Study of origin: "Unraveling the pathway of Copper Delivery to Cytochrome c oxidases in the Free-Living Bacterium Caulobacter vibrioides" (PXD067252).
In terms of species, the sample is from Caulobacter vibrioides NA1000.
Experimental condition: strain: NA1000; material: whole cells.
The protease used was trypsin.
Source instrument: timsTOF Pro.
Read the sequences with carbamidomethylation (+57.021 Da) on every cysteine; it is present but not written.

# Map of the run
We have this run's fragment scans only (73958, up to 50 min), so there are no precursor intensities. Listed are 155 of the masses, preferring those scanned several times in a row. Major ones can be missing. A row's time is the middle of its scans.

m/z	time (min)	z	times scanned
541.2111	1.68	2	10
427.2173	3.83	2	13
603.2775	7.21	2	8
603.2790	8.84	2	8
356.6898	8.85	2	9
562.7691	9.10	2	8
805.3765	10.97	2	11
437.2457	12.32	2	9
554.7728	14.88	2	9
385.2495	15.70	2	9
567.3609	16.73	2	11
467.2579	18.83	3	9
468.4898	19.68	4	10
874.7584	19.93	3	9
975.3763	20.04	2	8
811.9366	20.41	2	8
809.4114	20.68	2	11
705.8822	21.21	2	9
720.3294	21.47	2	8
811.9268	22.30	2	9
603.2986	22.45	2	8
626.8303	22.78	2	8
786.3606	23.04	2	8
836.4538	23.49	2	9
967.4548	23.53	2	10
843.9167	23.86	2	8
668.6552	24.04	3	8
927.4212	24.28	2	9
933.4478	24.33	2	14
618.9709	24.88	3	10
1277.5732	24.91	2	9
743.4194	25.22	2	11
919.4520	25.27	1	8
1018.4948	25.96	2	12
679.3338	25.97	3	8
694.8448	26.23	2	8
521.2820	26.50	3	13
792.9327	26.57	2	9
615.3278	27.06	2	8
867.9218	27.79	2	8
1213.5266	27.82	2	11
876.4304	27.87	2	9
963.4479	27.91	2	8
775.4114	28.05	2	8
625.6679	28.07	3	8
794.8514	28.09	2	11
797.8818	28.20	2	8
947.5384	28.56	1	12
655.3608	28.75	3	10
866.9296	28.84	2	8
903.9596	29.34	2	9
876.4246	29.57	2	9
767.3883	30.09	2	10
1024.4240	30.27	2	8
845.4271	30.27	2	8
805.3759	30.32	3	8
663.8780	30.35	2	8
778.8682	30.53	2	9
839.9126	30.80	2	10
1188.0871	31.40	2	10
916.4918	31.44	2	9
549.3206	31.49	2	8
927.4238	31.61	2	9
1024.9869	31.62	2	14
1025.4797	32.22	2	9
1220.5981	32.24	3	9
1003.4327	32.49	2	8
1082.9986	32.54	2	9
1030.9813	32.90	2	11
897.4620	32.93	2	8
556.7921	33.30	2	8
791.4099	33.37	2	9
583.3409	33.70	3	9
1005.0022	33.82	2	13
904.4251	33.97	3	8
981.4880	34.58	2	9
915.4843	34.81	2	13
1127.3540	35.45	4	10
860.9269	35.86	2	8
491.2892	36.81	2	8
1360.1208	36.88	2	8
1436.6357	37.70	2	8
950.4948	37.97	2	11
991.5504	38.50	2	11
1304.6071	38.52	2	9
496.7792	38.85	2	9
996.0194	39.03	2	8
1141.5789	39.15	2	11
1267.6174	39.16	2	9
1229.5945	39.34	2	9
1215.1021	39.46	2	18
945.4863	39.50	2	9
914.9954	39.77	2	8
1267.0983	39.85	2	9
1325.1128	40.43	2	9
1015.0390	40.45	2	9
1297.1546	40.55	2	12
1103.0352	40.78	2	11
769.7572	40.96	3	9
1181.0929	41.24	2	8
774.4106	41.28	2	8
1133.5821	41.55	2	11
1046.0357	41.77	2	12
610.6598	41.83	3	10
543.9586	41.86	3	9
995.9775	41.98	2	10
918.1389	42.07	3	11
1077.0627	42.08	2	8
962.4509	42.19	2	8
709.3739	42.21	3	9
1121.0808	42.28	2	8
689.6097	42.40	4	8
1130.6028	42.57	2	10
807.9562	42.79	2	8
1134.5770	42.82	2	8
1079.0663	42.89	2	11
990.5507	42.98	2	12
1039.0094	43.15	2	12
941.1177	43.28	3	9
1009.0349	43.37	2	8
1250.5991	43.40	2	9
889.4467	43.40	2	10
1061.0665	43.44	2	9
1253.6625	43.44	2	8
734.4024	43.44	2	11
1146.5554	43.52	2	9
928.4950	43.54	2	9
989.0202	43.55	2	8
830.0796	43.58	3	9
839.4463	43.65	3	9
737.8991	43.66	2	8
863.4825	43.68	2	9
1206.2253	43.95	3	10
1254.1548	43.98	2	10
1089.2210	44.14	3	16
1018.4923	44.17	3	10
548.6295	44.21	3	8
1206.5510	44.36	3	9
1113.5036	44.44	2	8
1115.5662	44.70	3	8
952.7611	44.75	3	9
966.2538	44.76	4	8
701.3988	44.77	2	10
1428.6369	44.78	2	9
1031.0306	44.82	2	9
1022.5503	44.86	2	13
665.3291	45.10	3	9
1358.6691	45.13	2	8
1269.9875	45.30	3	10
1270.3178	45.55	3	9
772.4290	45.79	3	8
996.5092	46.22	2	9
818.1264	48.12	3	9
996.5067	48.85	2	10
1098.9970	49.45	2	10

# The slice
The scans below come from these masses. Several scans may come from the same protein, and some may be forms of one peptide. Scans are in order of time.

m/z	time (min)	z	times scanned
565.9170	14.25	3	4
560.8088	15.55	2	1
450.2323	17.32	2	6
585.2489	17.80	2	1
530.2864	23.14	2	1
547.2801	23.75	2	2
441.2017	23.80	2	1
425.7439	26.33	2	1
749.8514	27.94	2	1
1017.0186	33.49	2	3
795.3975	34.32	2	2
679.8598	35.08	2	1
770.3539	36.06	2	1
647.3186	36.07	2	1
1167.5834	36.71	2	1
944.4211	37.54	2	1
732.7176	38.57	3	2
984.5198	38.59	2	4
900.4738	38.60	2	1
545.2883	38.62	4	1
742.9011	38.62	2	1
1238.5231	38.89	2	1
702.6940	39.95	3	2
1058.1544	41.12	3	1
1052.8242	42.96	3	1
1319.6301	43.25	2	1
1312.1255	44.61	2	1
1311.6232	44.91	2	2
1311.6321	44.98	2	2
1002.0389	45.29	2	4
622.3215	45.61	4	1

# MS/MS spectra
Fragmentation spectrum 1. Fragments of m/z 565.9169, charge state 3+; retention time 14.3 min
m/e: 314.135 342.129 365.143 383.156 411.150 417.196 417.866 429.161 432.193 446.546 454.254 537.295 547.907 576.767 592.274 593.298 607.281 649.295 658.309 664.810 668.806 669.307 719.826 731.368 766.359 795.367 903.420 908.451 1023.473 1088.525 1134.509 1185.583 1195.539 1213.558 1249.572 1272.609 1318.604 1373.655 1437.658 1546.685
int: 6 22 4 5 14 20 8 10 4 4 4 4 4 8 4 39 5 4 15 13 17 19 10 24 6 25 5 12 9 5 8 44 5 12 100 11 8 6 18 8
Hits:
1) EETSPEDIHGM[+15.9949]HAAR	very strong
Fragment assignments:
454.25 y4
658.31 y6
795.37 y7
908.45 y8
1023.47 y9
576.77 y10++
1249.57 y11
668.81 y12++
1437.66 y13
731.37 y7-CH4SO
1088.53 y10-CH4SO
1134.51 y10-H2O
1272.61 y12-CH4SO
1318.60 y12-H2O
1373.66 y13-CH4SO
342.13 b3-H2O
429.16 b4-H2O
314.14 SPE internal
592.27 PEDIH internal
649.30 PEDIHG internal
669.31 y12++ isotope

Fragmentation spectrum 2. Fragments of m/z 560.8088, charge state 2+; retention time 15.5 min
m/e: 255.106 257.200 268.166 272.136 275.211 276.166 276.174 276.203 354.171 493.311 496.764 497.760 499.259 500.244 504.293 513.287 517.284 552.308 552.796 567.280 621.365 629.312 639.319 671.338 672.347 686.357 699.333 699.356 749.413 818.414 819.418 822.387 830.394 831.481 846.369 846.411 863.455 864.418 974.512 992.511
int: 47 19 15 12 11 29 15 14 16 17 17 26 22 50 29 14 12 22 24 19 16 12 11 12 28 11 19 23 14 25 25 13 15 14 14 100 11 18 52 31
Hits:
1) DRVEQAFKK	very strong
Fragment assignments:
275.21 y2
493.31 y4
621.37 y5
272.14 b2
500.24 b4
699.33 b6
846.41 b7
974.51 b8
831.48 y7-H2O
255.11 b2-NH3
354.17 b3-NH3
818.41 a7
819.42 a7 isotope

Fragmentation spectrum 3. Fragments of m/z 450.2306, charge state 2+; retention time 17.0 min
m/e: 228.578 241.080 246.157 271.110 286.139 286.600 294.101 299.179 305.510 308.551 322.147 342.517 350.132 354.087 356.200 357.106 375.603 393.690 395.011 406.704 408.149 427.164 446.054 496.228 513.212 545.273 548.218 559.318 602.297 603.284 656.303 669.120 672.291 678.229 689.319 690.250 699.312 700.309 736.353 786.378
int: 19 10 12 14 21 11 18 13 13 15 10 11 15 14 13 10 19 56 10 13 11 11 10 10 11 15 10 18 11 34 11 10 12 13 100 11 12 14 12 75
Hits:
1) LPSGPSDAR	very strong
Fragment assignments:
246.16 y2
545.27 y5
602.30 y6
689.32 y7
786.38 y8
393.69 y8++
672.29 y7-NH3

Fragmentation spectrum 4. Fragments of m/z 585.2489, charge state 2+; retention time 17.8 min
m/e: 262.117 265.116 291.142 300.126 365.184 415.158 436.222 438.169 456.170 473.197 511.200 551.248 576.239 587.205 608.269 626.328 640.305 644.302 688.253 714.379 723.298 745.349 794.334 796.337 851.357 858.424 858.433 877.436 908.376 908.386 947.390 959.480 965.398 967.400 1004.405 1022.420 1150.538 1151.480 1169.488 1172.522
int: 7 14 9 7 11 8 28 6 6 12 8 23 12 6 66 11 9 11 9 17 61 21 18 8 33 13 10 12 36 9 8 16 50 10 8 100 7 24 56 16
Hits:
1) FGGGGADGDASMK	very strong
Fragment assignments:
365.18 y3
436.22 y4
551.25 y5
608.27 y6
723.30 y7
794.33 y8
851.36 y9
908.38 y10
965.40 y11
1022.42 y12
262.12 b3
947.39 y11-H2O
1004.41 y12-H2O
576.24 parent-H2O++
1169.49 parent

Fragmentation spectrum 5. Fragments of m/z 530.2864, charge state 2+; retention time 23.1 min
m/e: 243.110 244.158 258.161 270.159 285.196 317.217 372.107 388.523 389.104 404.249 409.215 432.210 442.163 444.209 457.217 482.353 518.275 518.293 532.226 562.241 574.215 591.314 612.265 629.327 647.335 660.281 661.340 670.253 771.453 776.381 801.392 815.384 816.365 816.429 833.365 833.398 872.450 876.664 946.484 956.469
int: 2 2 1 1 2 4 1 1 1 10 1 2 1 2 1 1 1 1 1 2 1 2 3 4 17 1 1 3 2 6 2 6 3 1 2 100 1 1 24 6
Hits:
1) LIGEENSGLK	very strong
Fragment assignments:
317.22 y3
404.25 y4
518.29 y5
647.34 y6
776.38 y7
833.40 y8
946.48 y9
629.33 y6-H2O
815.38 y8-H2O
816.37 y8-NH3

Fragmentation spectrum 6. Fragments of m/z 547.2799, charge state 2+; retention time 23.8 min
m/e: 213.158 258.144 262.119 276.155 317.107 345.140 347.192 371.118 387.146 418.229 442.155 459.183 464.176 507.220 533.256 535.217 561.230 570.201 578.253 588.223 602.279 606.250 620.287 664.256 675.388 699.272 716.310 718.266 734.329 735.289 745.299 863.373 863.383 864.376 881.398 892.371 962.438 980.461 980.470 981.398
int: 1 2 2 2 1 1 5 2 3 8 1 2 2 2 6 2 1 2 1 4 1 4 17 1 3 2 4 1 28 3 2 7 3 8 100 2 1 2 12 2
Hits:
1) IVFNSDAAEK	very strong
Fragment assignments:
276.16 y2
347.19 y3
418.23 y4
533.26 y5
620.29 y6
734.33 y7
881.40 y8
980.47 y9
213.16 b2
258.14 y2-H2O
602.28 y6-H2O
863.38 y8-H2O
864.38 y8-NH3
262.12 FN internal
317.11 NSD internal
345.14 SDAA internal
464.18 FNSD internal

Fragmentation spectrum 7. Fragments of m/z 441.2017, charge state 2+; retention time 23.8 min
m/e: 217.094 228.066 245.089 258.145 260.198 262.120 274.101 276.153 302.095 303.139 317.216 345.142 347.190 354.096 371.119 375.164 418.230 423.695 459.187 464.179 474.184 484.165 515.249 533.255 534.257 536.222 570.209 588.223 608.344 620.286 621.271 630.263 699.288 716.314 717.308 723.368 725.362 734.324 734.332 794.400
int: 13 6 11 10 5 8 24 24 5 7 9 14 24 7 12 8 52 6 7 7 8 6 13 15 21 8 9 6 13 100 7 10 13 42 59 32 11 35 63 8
Against scan 6, the neutral mass is about 212.16 Da lighter. Recurring here: scan 6's y2, y3, y4, y5, y6 and y7.
Hits:
1) FNSDAAEK	very strong
Fragment assignments:
276.15 y2
347.19 y3
418.23 y4
533.26 y5
620.29 y6
734.33 y7
262.12 b2
464.18 b4
258.15 y2-H2O
515.25 y5-H2O
716.31 y7-H2O
717.31 y7-NH3
245.09 b2-NH3
274.10 SDA internal
345.14 SDAA internal

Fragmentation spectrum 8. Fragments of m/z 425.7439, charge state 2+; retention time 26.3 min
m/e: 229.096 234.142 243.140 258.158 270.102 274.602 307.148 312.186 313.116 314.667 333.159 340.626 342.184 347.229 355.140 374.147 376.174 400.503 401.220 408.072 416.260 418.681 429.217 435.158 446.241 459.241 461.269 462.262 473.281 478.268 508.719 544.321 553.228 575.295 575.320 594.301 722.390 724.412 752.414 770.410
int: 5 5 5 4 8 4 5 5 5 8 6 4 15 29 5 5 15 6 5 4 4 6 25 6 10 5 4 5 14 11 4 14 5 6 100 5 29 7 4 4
Hits:
1) KFPMLSK	very strong
Fragment assignments:
234.14 y2
347.23 y3
478.27 y4
575.32 y5
722.39 y6
258.16 b2-H2O
342.18 PML internal
429.22 PMLS internal

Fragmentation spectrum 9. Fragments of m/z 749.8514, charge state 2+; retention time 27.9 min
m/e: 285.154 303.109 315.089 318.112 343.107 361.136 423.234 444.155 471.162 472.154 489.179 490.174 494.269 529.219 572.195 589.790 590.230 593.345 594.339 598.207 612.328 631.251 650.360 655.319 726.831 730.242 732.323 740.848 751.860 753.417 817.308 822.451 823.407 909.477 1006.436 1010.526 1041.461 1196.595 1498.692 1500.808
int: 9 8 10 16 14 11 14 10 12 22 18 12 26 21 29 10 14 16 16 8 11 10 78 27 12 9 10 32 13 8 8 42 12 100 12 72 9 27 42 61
Hits:
1) GNMGETSATGVAFTR	very strong
Fragment assignments:
423.23 y3
494.27 y4
593.35 y5
650.36 y6
822.45 y8
909.48 y9
1010.53 y10
1196.60 y12
303.11 b3
489.18 b5
590.23 b6
589.79 y12-H2O++
655.32 y13-H2O++
343.11 b4-NH3
471.16 b5-H2O
472.15 b5-NH3
740.85 parent-H2O++
1498.69 parent
318.11 MGE internal

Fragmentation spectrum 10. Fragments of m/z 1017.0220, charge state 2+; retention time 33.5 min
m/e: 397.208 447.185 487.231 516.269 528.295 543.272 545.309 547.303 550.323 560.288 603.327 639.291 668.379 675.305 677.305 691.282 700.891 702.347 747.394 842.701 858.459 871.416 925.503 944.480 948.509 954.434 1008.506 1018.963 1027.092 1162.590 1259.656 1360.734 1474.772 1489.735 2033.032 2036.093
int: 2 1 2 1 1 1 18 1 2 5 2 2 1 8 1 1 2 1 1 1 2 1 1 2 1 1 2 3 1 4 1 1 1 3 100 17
Hits:
1) TGCKLDPVTNTVTTPPGFK	strong
Fragment assignments:
545.31 y5
747.39 y7
1162.59 y11
560.29 b5
675.31 b6
871.42 b8
1008.51 parent-NH3++

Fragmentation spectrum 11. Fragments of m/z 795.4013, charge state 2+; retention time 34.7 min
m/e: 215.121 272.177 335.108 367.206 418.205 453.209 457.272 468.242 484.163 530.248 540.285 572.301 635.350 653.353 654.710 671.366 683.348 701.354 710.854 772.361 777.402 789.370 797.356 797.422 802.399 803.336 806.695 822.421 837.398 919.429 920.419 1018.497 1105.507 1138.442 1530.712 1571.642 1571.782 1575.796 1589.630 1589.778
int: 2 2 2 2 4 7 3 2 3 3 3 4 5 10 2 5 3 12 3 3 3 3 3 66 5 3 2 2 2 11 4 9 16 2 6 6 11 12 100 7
Hits:
1) AVNSLSVMSPDGGLSR	strong
Fragment assignments:
701.35 y7
919.43 y9
1018.50 y10
1105.51 y11
572.30 b6
671.37 b7
802.40 b8
683.35 y7-H2O
468.24 b5-NH3
653.35 b7-H2O
1589.78 parent

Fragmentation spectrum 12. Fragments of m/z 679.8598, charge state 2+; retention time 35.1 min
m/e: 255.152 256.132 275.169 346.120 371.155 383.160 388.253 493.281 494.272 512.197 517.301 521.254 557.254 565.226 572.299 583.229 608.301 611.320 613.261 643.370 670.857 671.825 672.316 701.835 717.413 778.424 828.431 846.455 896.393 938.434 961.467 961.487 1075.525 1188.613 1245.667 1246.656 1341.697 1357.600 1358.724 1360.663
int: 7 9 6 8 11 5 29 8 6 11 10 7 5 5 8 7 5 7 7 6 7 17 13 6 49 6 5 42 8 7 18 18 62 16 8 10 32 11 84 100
Hits:
1) LGLNDETVEGLAK	very strong
Fragment assignments:
388.25 y4
517.30 y5
717.41 y7
846.46 y8
961.49 y9
1075.53 y10
1188.61 y11
828.43 y8-H2O
670.86 parent-H2O++

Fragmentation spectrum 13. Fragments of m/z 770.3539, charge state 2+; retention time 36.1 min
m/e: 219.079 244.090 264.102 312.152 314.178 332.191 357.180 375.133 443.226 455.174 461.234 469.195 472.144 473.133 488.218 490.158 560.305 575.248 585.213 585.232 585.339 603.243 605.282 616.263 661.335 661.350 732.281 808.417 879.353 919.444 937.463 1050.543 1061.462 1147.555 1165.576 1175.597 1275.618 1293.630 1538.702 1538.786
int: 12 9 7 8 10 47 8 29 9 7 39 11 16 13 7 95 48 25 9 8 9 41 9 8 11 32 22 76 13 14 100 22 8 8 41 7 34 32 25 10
Hits:
1) DMQDIEFTVEQGK	very strong
Fragment assignments:
332.19 y3
461.23 y4
560.31 y5
661.35 y6
808.42 y7
937.46 y8
1050.54 y9
1165.58 y10
1293.63 y11
375.13 b3
490.16 b4
603.24 b5
732.28 b6
879.35 b7
443.23 y4-H2O
919.44 y8-H2O
1147.56 y10-H2O
1275.62 y11-H2O
472.14 b4-H2O
473.13 b4-NH3
585.23 b5-H2O
1061.46 b9-H2O
219.08 a2
575.25 a5
244.09 QD internal
488.22 MQDI internal

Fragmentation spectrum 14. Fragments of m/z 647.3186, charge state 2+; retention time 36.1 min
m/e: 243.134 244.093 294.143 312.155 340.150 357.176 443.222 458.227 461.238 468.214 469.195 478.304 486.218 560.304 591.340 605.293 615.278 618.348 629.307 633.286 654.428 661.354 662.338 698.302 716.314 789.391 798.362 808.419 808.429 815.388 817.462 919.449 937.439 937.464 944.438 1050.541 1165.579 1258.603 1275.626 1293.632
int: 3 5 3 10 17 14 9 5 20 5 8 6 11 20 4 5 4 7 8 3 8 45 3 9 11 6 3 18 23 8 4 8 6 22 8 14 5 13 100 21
Against scan 13, the neutral mass is about 246.07 Da lighter. The peaks in common include scan 13's y4, y5, y6, y7, y8, y9 and y10. Moved by the same mass: that scan's b4 to 244.09 (b2 here), b5 to 357.18 (b3 here), b6 to 486.22 (b4 here), b7 to 633.29 (b5 here).
Hits:
1) QDIEFTVEQGK	very strong
Fragment assignments:
461.24 y4
560.30 y5
661.35 y6
808.42 y7
937.46 y8
1050.54 y9
1165.58 y10
244.09 b2
357.18 b3
486.22 b4
633.29 b5
443.22 y4-H2O
919.45 y8-H2O
340.15 b3-NH3
468.21 b4-H2O
469.20 b4-NH3
615.28 b5-H2O
716.31 b6-H2O
815.39 b7-H2O
944.44 b8-H2O
458.23 a4
605.29 a5
1293.63 parent
243.13 IE internal

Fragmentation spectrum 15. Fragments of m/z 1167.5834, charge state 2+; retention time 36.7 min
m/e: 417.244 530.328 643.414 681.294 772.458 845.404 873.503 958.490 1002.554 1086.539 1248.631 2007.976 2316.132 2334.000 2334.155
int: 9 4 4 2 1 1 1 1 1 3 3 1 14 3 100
Hits:
1) QVVSSSEQLQSCQTEIIELR	strong
Fragment assignments:
417.24 y3
530.33 y4
643.41 y5
772.46 y6
873.50 y7
1248.63 y10
2007.98 y17
845.40 b8
958.49 b9
1086.54 b10
2334.16 parent

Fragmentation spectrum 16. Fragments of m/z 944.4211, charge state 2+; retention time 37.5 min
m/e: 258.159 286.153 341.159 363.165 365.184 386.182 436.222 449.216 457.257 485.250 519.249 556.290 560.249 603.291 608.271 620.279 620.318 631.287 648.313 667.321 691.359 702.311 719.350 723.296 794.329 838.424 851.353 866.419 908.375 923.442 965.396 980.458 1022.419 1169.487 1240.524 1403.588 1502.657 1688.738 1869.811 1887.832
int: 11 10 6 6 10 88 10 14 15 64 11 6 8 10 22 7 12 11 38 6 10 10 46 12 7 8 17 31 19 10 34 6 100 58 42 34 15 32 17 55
Against scan 4, the neutral mass is about 718.34 Da heavier. The peaks in common include scan 4's y4, y6, y7, y8, y9, y10, y11 and y12. Moved by the same mass: that scan's b3 to 980.46 (b9 here).
Hits:
1) AQWVYAFGGGGADGDASMK	very strong
Fragment assignments:
365.18 y3
436.22 y4
608.27 y6
723.30 y7
794.33 y8
851.35 y9
908.38 y10
965.40 y11
1022.42 y12
1169.49 y13
1240.52 y14
1403.59 y15
1502.66 y16
1688.74 y17
386.18 b3
485.25 b4
648.31 b5
719.35 b6
866.42 b7
923.44 b8
980.46 b9
631.29 b5-NH3
457.26 a4
620.32 a5
691.36 a6
838.42 a7
1887.83 parent
258.16 WV-CO internal
286.15 WV internal
449.22 WVY internal

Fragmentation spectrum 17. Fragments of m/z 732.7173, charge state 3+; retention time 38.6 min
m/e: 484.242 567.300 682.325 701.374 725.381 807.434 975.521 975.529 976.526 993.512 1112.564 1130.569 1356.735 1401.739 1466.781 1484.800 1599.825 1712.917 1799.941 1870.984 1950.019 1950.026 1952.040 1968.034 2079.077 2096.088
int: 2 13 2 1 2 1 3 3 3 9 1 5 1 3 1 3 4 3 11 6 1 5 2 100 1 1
Hits:
1) VEPASLDQLLHPTIDPSAHR	very strong
Fragment assignments:
567.30 y5
682.33 y6
993.51 y9
1130.57 y10
1356.74 y12
1484.80 y13
1599.83 y14
1712.92 y15
1799.94 y16
1870.98 y17
1968.03 y18
484.24 b5
1401.74 b13
701.37 b13++
1112.56 y10-H2O
1466.78 y13-H2O
1950.02 y18-H2O
975.52 y18-H2O++
2079.08 y19-H2O

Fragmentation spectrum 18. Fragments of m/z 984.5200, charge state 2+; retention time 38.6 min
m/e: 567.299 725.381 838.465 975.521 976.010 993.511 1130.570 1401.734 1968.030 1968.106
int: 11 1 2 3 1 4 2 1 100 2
Compared with scan 17, the neutral mass is about 228.10 Da lighter. The peaks in common include that scan's y5, y9 and y10.
Hits:
1) PASLDQLLHPTIDPSAHR	weak
Fragment assignments:
567.30 y5
993.51 y9
1130.57 y10
725.38 b7
838.47 b8
975.52 b9
1401.73 b13
976.01 parent-NH3++
1968.03 parent

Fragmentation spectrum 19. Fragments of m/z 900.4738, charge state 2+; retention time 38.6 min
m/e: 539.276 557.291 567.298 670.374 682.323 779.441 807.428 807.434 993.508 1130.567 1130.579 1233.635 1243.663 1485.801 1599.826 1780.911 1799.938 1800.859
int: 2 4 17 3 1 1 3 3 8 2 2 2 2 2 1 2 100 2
Against scan 17, this peptide measures about 396.20 Da lighter. The peaks in common include scan 17's y5, y6, y9, y10 and y14.
Hits:
1) SLDQLLHPTIDPSAHR	strong
Fragment assignments:
567.30 y5
682.32 y6
993.51 y9
1130.57 y10
1599.83 y14
557.29 b5
670.37 b6
807.43 b7
1233.64 b11
539.28 b5-H2O
779.44 a7
1799.94 parent

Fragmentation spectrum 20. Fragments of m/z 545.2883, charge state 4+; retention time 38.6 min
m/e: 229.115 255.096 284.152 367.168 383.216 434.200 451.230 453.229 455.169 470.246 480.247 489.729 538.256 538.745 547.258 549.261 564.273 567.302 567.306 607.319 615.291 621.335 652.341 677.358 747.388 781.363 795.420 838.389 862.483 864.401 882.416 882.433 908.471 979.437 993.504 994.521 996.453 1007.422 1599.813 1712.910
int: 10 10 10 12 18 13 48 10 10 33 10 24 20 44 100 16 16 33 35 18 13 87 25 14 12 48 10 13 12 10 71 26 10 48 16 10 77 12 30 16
Hits: unidentified

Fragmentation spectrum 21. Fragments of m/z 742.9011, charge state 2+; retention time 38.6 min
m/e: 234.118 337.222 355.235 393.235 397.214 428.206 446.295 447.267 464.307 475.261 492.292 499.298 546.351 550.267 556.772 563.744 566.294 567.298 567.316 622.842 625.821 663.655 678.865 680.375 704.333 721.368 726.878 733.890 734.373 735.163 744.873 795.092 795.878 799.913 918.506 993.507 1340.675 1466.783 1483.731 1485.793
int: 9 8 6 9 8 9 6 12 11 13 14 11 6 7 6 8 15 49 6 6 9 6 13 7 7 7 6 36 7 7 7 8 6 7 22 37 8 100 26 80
Against scan 19, this peptide measures about 315.15 Da lighter. The peaks in common include that scan's y5 and y9. Moved by the same mass: that scan's b6 to 355.24 (b3 here), b7 to 492.29 (b4 here), b11 to 918.51 (b8 here).
Hits:
1) QLLHPTIDPSAHR	moderate
Fragment assignments:
567.30 y5
993.51 y9
678.87 y12++
355.24 b3
492.29 b4
918.51 b8
550.27 y5-NH3
337.22 b3-H2O
475.26 b4-NH3
393.24 b7-H2O++
733.89 parent-H2O++

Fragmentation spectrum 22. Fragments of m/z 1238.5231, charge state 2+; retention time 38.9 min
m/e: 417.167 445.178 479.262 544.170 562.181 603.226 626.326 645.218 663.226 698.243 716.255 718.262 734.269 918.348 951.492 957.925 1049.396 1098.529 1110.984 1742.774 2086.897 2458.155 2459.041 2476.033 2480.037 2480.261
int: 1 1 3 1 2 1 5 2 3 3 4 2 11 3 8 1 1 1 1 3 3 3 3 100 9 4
Hits:
1) EEMGDTAPSMEEAM[+15.9949]PEVFGQFK	strong
Fragment assignments:
479.26 y4
626.33 y5
951.49 y8
1098.53 y9
1742.77 y15
957.93 y17++
2086.90 y19
562.18 b5
663.23 b6
734.27 b7
918.35 b9
1049.40 b10
544.17 b5-H2O
645.22 b6-H2O
716.26 b7-H2O
2476.03 parent
445.18 PSME internal

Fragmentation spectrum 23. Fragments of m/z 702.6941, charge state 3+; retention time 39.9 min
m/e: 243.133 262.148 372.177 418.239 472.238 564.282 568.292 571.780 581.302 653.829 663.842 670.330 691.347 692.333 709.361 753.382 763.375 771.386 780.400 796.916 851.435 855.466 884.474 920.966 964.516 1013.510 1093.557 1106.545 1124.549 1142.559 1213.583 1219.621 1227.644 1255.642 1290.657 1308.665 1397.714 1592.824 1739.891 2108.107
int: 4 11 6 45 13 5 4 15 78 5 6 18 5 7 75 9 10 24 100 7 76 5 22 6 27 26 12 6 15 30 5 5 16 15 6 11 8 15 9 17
Hits:
1) LKDDPTTLEELAAQYGVSR	very strong
Fragment assignments:
262.15 y2
418.24 y4
581.30 y5
709.36 y6
780.40 y7
851.44 y8
964.52 y9
1093.56 y10
472.24 b4
670.33 b6
771.39 b7
884.47 b8
1013.51 b9
1142.56 b10
571.78 b10++
1255.64 b11
663.84 b12++
1397.71 b13
564.28 y5-NH3
691.35 y6-H2O
692.33 y6-NH3
763.38 y7-NH3
753.38 b7-H2O
1124.55 b10-H2O
1308.67 b12-H2O
1227.64 a11
243.13 LE internal
372.18 LEE internal

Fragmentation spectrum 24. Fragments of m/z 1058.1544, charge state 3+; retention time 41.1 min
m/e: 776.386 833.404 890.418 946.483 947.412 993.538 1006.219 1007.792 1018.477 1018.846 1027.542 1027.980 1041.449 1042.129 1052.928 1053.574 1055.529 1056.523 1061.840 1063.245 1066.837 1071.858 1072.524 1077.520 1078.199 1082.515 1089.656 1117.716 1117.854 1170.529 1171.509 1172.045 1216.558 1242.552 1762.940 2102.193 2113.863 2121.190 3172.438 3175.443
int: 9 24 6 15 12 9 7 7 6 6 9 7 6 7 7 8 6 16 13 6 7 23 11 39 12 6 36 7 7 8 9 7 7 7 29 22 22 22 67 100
Against scan 5, this peptide measures about 2112.88 Da heavier. Shared peaks include that scan's y7, y8 and y9.
Hits:
1) MGIHGNATCVM[+15.9949]QYDEAVGYLIGEENSGLK	weak
2) M[+15.9949]GIHGNATCVMQYDEAVGYLIGEENSGLK	very weak
The fragments leave the site open.
Fragment assignments for the first candidate:
776.39 y7
833.40 y8
946.48 y9
1041.45 b10
947.41 b17++
2113.86 b19
1170.53 b21++
3172.44 parent

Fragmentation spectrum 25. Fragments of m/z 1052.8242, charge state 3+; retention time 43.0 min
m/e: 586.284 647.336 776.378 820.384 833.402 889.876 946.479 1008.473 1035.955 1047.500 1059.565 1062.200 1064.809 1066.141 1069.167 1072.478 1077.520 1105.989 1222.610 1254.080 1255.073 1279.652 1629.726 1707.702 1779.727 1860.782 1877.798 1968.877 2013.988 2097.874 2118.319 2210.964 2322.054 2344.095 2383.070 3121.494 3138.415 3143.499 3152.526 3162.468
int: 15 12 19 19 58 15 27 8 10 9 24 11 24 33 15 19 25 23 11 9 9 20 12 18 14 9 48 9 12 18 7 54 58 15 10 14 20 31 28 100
Relative to scan 5, the neutral mass is about 2096.89 Da heavier. The peaks in common include scan 5's y6, y7, y8 and y9.
Hits:
1) MGIHGNATCVMQYDEAVGYLIGEENSGLK	strong
Fragment assignments:
647.34 y6
776.38 y7
833.40 y8
946.48 y9
1059.57 y10
1279.65 y12
1707.70 b15
889.88 b16++
1877.80 b17
2097.87 b19
2210.96 b20
1105.99 b20++
1860.78 b17-NH3

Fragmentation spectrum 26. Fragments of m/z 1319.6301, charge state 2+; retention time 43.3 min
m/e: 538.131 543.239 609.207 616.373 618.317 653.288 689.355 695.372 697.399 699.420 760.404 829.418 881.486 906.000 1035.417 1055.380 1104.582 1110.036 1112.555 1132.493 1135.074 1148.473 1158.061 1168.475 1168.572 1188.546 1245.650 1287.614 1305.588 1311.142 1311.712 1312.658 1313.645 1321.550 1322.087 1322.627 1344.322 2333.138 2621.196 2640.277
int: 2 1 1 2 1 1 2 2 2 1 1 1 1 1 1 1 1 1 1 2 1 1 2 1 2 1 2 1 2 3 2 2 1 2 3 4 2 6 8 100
Hits:
1) ASM[+15.9949]PGMM[+15.9949]DTVLNLGLNDETVEGLAK	very weak
2) ASM[+15.9949]PGM[+15.9949]MDTVLNLGLNDETVEGLAK	very weak
The fragments leave the site open.
Fragment assignments for the first candidate:
616.37 y6
1245.65 y12
2333.14 y22
829.42 y8-NH3
1110.04 y21-NH3++
1158.06 y22-H2O++
1148.47 b11-H2O

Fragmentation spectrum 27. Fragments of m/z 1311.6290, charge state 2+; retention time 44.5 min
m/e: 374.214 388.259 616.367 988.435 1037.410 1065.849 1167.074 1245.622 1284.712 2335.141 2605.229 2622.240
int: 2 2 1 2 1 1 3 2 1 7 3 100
Hits:
1) ASMPGMM[+15.9949]DTVLNLGLNDETVEGLAK	very weak
2) ASMPGM[+15.9949]MDTVLNLGLNDETVEGLAK	very weak
The fragments leave the site open.
Fragment assignments for the first candidate:
388.26 y4
616.37 y6
1245.62 y12
1167.07 y22++
1037.41 b10
2622.24 parent

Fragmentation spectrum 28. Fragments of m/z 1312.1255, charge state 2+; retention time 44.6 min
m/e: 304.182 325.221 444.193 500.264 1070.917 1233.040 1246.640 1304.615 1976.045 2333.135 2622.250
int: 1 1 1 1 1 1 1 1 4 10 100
Hits:
1) ASMPGMM[+15.9949]DTVLNLGLNDETVEGLAK via the M+1 peak	very weak
2) ASMPGM[+15.9949]MDTVLNLGLNDETVEGLAK via the M+1 peak	very weak
The fragments leave the site open.
Fragment assignments for the first candidate:
2333.14 y22
444.19 b5
500.26 y5-NH3
2622.25 parent

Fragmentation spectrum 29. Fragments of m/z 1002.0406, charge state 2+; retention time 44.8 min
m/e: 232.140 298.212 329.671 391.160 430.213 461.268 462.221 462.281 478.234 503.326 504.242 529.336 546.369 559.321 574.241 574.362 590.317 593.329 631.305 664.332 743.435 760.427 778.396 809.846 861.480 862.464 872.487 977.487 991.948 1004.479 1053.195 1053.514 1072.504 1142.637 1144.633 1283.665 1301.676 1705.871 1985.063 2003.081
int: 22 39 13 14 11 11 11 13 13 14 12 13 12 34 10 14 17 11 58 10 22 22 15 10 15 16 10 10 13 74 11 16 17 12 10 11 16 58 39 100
Hits:
1) IALIYEGTNGVQ[+0.9840]ALDLVGR	strong
Fragment assignments:
232.14 y2
559.32 y5
743.44 y7
872.49 y8
1142.64 y11
1705.87 y16
298.21 b3
574.36 b5
760.43 b7
861.48 b8
1283.67 y13-NH3
546.37 a5
2003.08 parent

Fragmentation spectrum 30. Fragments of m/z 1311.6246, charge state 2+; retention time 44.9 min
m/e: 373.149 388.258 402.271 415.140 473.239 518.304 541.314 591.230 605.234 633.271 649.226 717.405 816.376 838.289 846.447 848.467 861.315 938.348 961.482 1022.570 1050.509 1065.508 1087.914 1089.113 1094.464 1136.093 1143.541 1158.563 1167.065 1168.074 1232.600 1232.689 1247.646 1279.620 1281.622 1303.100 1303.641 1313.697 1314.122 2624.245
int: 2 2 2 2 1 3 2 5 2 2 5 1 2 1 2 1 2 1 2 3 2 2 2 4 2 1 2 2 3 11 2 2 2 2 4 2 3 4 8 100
Relative to scan 12, the neutral mass is about 1263.53 Da heavier. Recurring here: scan 12's y4, y7, y8 and y9.
Hits:
1) ASMPGM[+15.9949]MDTVLNLGLNDETVEGLAK	moderate
2) ASM[+15.9949]PGMMDTVLNLGLNDETVEGLAK	very weak
The fragments leave the site open.
Fragment assignments for the first candidate:
388.26 y4
717.41 y7
846.45 y8
961.48 y9
1167.07 y22++
1232.60 y23++
591.23 b6
938.35 b9
1158.56 y22-NH3++
1303.10 parent-NH3++

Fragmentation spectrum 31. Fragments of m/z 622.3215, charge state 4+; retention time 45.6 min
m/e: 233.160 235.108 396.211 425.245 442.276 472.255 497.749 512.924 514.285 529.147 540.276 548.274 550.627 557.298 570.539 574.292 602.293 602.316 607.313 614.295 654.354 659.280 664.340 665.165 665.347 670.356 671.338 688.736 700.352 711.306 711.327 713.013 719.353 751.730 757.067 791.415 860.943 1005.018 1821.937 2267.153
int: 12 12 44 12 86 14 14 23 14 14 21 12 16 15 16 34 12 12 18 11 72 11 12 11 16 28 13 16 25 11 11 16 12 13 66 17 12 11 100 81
Hits:
1) AFLFWTALHGDLSHVHPDPAVR	strong
Fragment assignments:
442.28 y4
557.30 y5
654.35 y6
791.42 y7
396.21 y7++
514.29 y9++
700.35 y13++
512.92 y14+++
550.63 y15+++
860.94 y16++
574.29 y16+++
1821.94 y17
665.35 b5
425.25 y4-NH3
540.28 y5-NH3
472.26 WTAL internal

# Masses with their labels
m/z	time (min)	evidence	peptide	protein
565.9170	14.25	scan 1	EETSPEDIHGM[+15.9949]HAAR	Pyruvate, phosphate dikinase (A0A0H3C7L8)
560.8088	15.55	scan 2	DRVEQAFKK	Lipoprotein (A0A0H3CBX8)
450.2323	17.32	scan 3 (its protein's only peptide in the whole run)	LPSGPSDAR	Transporter, major facilitator superfamily (A0A0H3CAG1) (rests on one peptide)
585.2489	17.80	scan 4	FGGGGADGDASMK	Pyruvate, phosphate dikinase (A0A0H3C7L8)
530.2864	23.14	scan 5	LIGEENSGLK	3-methylmercaptopropionyl-CoA dehydrogenase (A0A0H3C3Q3)
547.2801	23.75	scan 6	IVFNSDAAEK	Pyruvate, phosphate dikinase (A0A0H3C7L8)
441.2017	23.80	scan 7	FNSDAAEK	Pyruvate, phosphate dikinase (A0A0H3C7L8)
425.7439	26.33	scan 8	KFPMLSK	rpoH
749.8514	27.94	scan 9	GNMGETSATGVAFTR	Pyruvate, phosphate dikinase (A0A0H3C7L8)
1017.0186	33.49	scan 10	TGCKLDPVTNTVTTPPGFK	3-methylmercaptopropionyl-CoA dehydrogenase (A0A0H3C3Q3)
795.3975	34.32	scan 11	AVNSLSVMSPDGGLSR	rpoH
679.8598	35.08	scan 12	LGLNDETVEGLAK	Pyruvate, phosphate dikinase (A0A0H3C7L8)
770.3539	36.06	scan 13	DMQDIEFTVEQGK	Pyruvate, phosphate dikinase (A0A0H3C7L8)
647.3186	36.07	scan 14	QDIEFTVEQGK	Pyruvate, phosphate dikinase (A0A0H3C7L8)
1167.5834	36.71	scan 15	QVVSSSEQLQSCQTEIIELR	-
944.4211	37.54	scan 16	AQWVYAFGGGGADGDASMK	Pyruvate, phosphate dikinase (A0A0H3C7L8)
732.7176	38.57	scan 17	VEPASLDQLLHPTIDPSAHR	Pyruvate, phosphate dikinase (A0A0H3C7L8)
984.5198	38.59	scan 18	PASLDQLLHPTIDPSAHR (uncertain)	Pyruvate, phosphate dikinase (A0A0H3C7L8), if the peptide is right
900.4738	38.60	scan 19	SLDQLLHPTIDPSAHR	Pyruvate, phosphate dikinase (A0A0H3C7L8)
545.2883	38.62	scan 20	not assigned	-
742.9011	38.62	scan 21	QLLHPTIDPSAHR (uncertain)	Pyruvate, phosphate dikinase (A0A0H3C7L8), if the peptide is right
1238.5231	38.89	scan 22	EEMGDTAPSMEEAM[+15.9949]PEVFGQFK	Pyruvate, phosphate dikinase (A0A0H3C7L8)
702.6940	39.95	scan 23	LKDDPTTLEELAAQYGVSR	rpoH
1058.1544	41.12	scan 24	MGIHGNATCVM[+15.9949]QYDEAVGYLIGEENSGLK (uncertain)	3-methylmercaptopropionyl-CoA dehydrogenase (A0A0H3C3Q3), if the peptide is right
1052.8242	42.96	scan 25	MGIHGNATCVMQYDEAVGYLIGEENSGLK	3-methylmercaptopropionyl-CoA dehydrogenase (A0A0H3C3Q3)
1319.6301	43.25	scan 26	ASM[+15.9949]PGMM[+15.9949]DTVLNLGLNDETVEGLAK (only a guess)	Pyruvate, phosphate dikinase (A0A0H3C7L8), if the peptide is right
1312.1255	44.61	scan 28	ASMPGMM[+15.9949]DTVLNLGLNDETVEGLAK via the M+1 peak (only a guess)	Pyruvate, phosphate dikinase (A0A0H3C7L8), if the peptide is right
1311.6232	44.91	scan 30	ASMPGM[+15.9949]MDTVLNLGLNDETVEGLAK (site uncertain)	Pyruvate, phosphate dikinase (A0A0H3C7L8)
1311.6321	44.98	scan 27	ASMPGMM[+15.9949]DTVLNLGLNDETVEGLAK (only a guess)	Pyruvate, phosphate dikinase (A0A0H3C7L8), if the peptide is right
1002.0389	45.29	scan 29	IALIYEGTNGVQ[+0.9840]ALDLVGR	3-methylmercaptopropionyl-CoA dehydrogenase (A0A0H3C3Q3)
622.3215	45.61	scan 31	AFLFWTALHGDLSHVHPDPAVR	3-methylmercaptopropionyl-CoA dehydrogenase (A0A0H3C3Q3)

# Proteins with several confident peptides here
- Scans 1, 4, 6, 7, 9, 12, 13, 14, 16, 17, 19, 22 and 30: 13 peptides of Pyruvate, phosphate dikinase (CCNA_01538, A0A0H3C7L8). These scans cover residues 9-27, 108-132, 255-269, 307-328, 340-352, 390-409, 427-436 and 449-463 of its 896 residues. Scans 18, 21, 26, 27 and 28 may belong here too.
- Scans 5, 10, 25, 29 and 31: 5 peptides of 3-methylmercaptopropionyl-CoA dehydrogenase (CCNA_00078, A0A0H3C3Q3). These scans cover residues 62-80, 259-287, 363-384 and 437-455 of its 597 residues. Scan 24 may belong here too.
- Scans 8, 11 and 23: 3 peptides of RNA polymerase sigma factor RpoH (rpoH, B8H3C3). These scans cover residues 2-17, 24-30 and 247-265 of its 295 residues.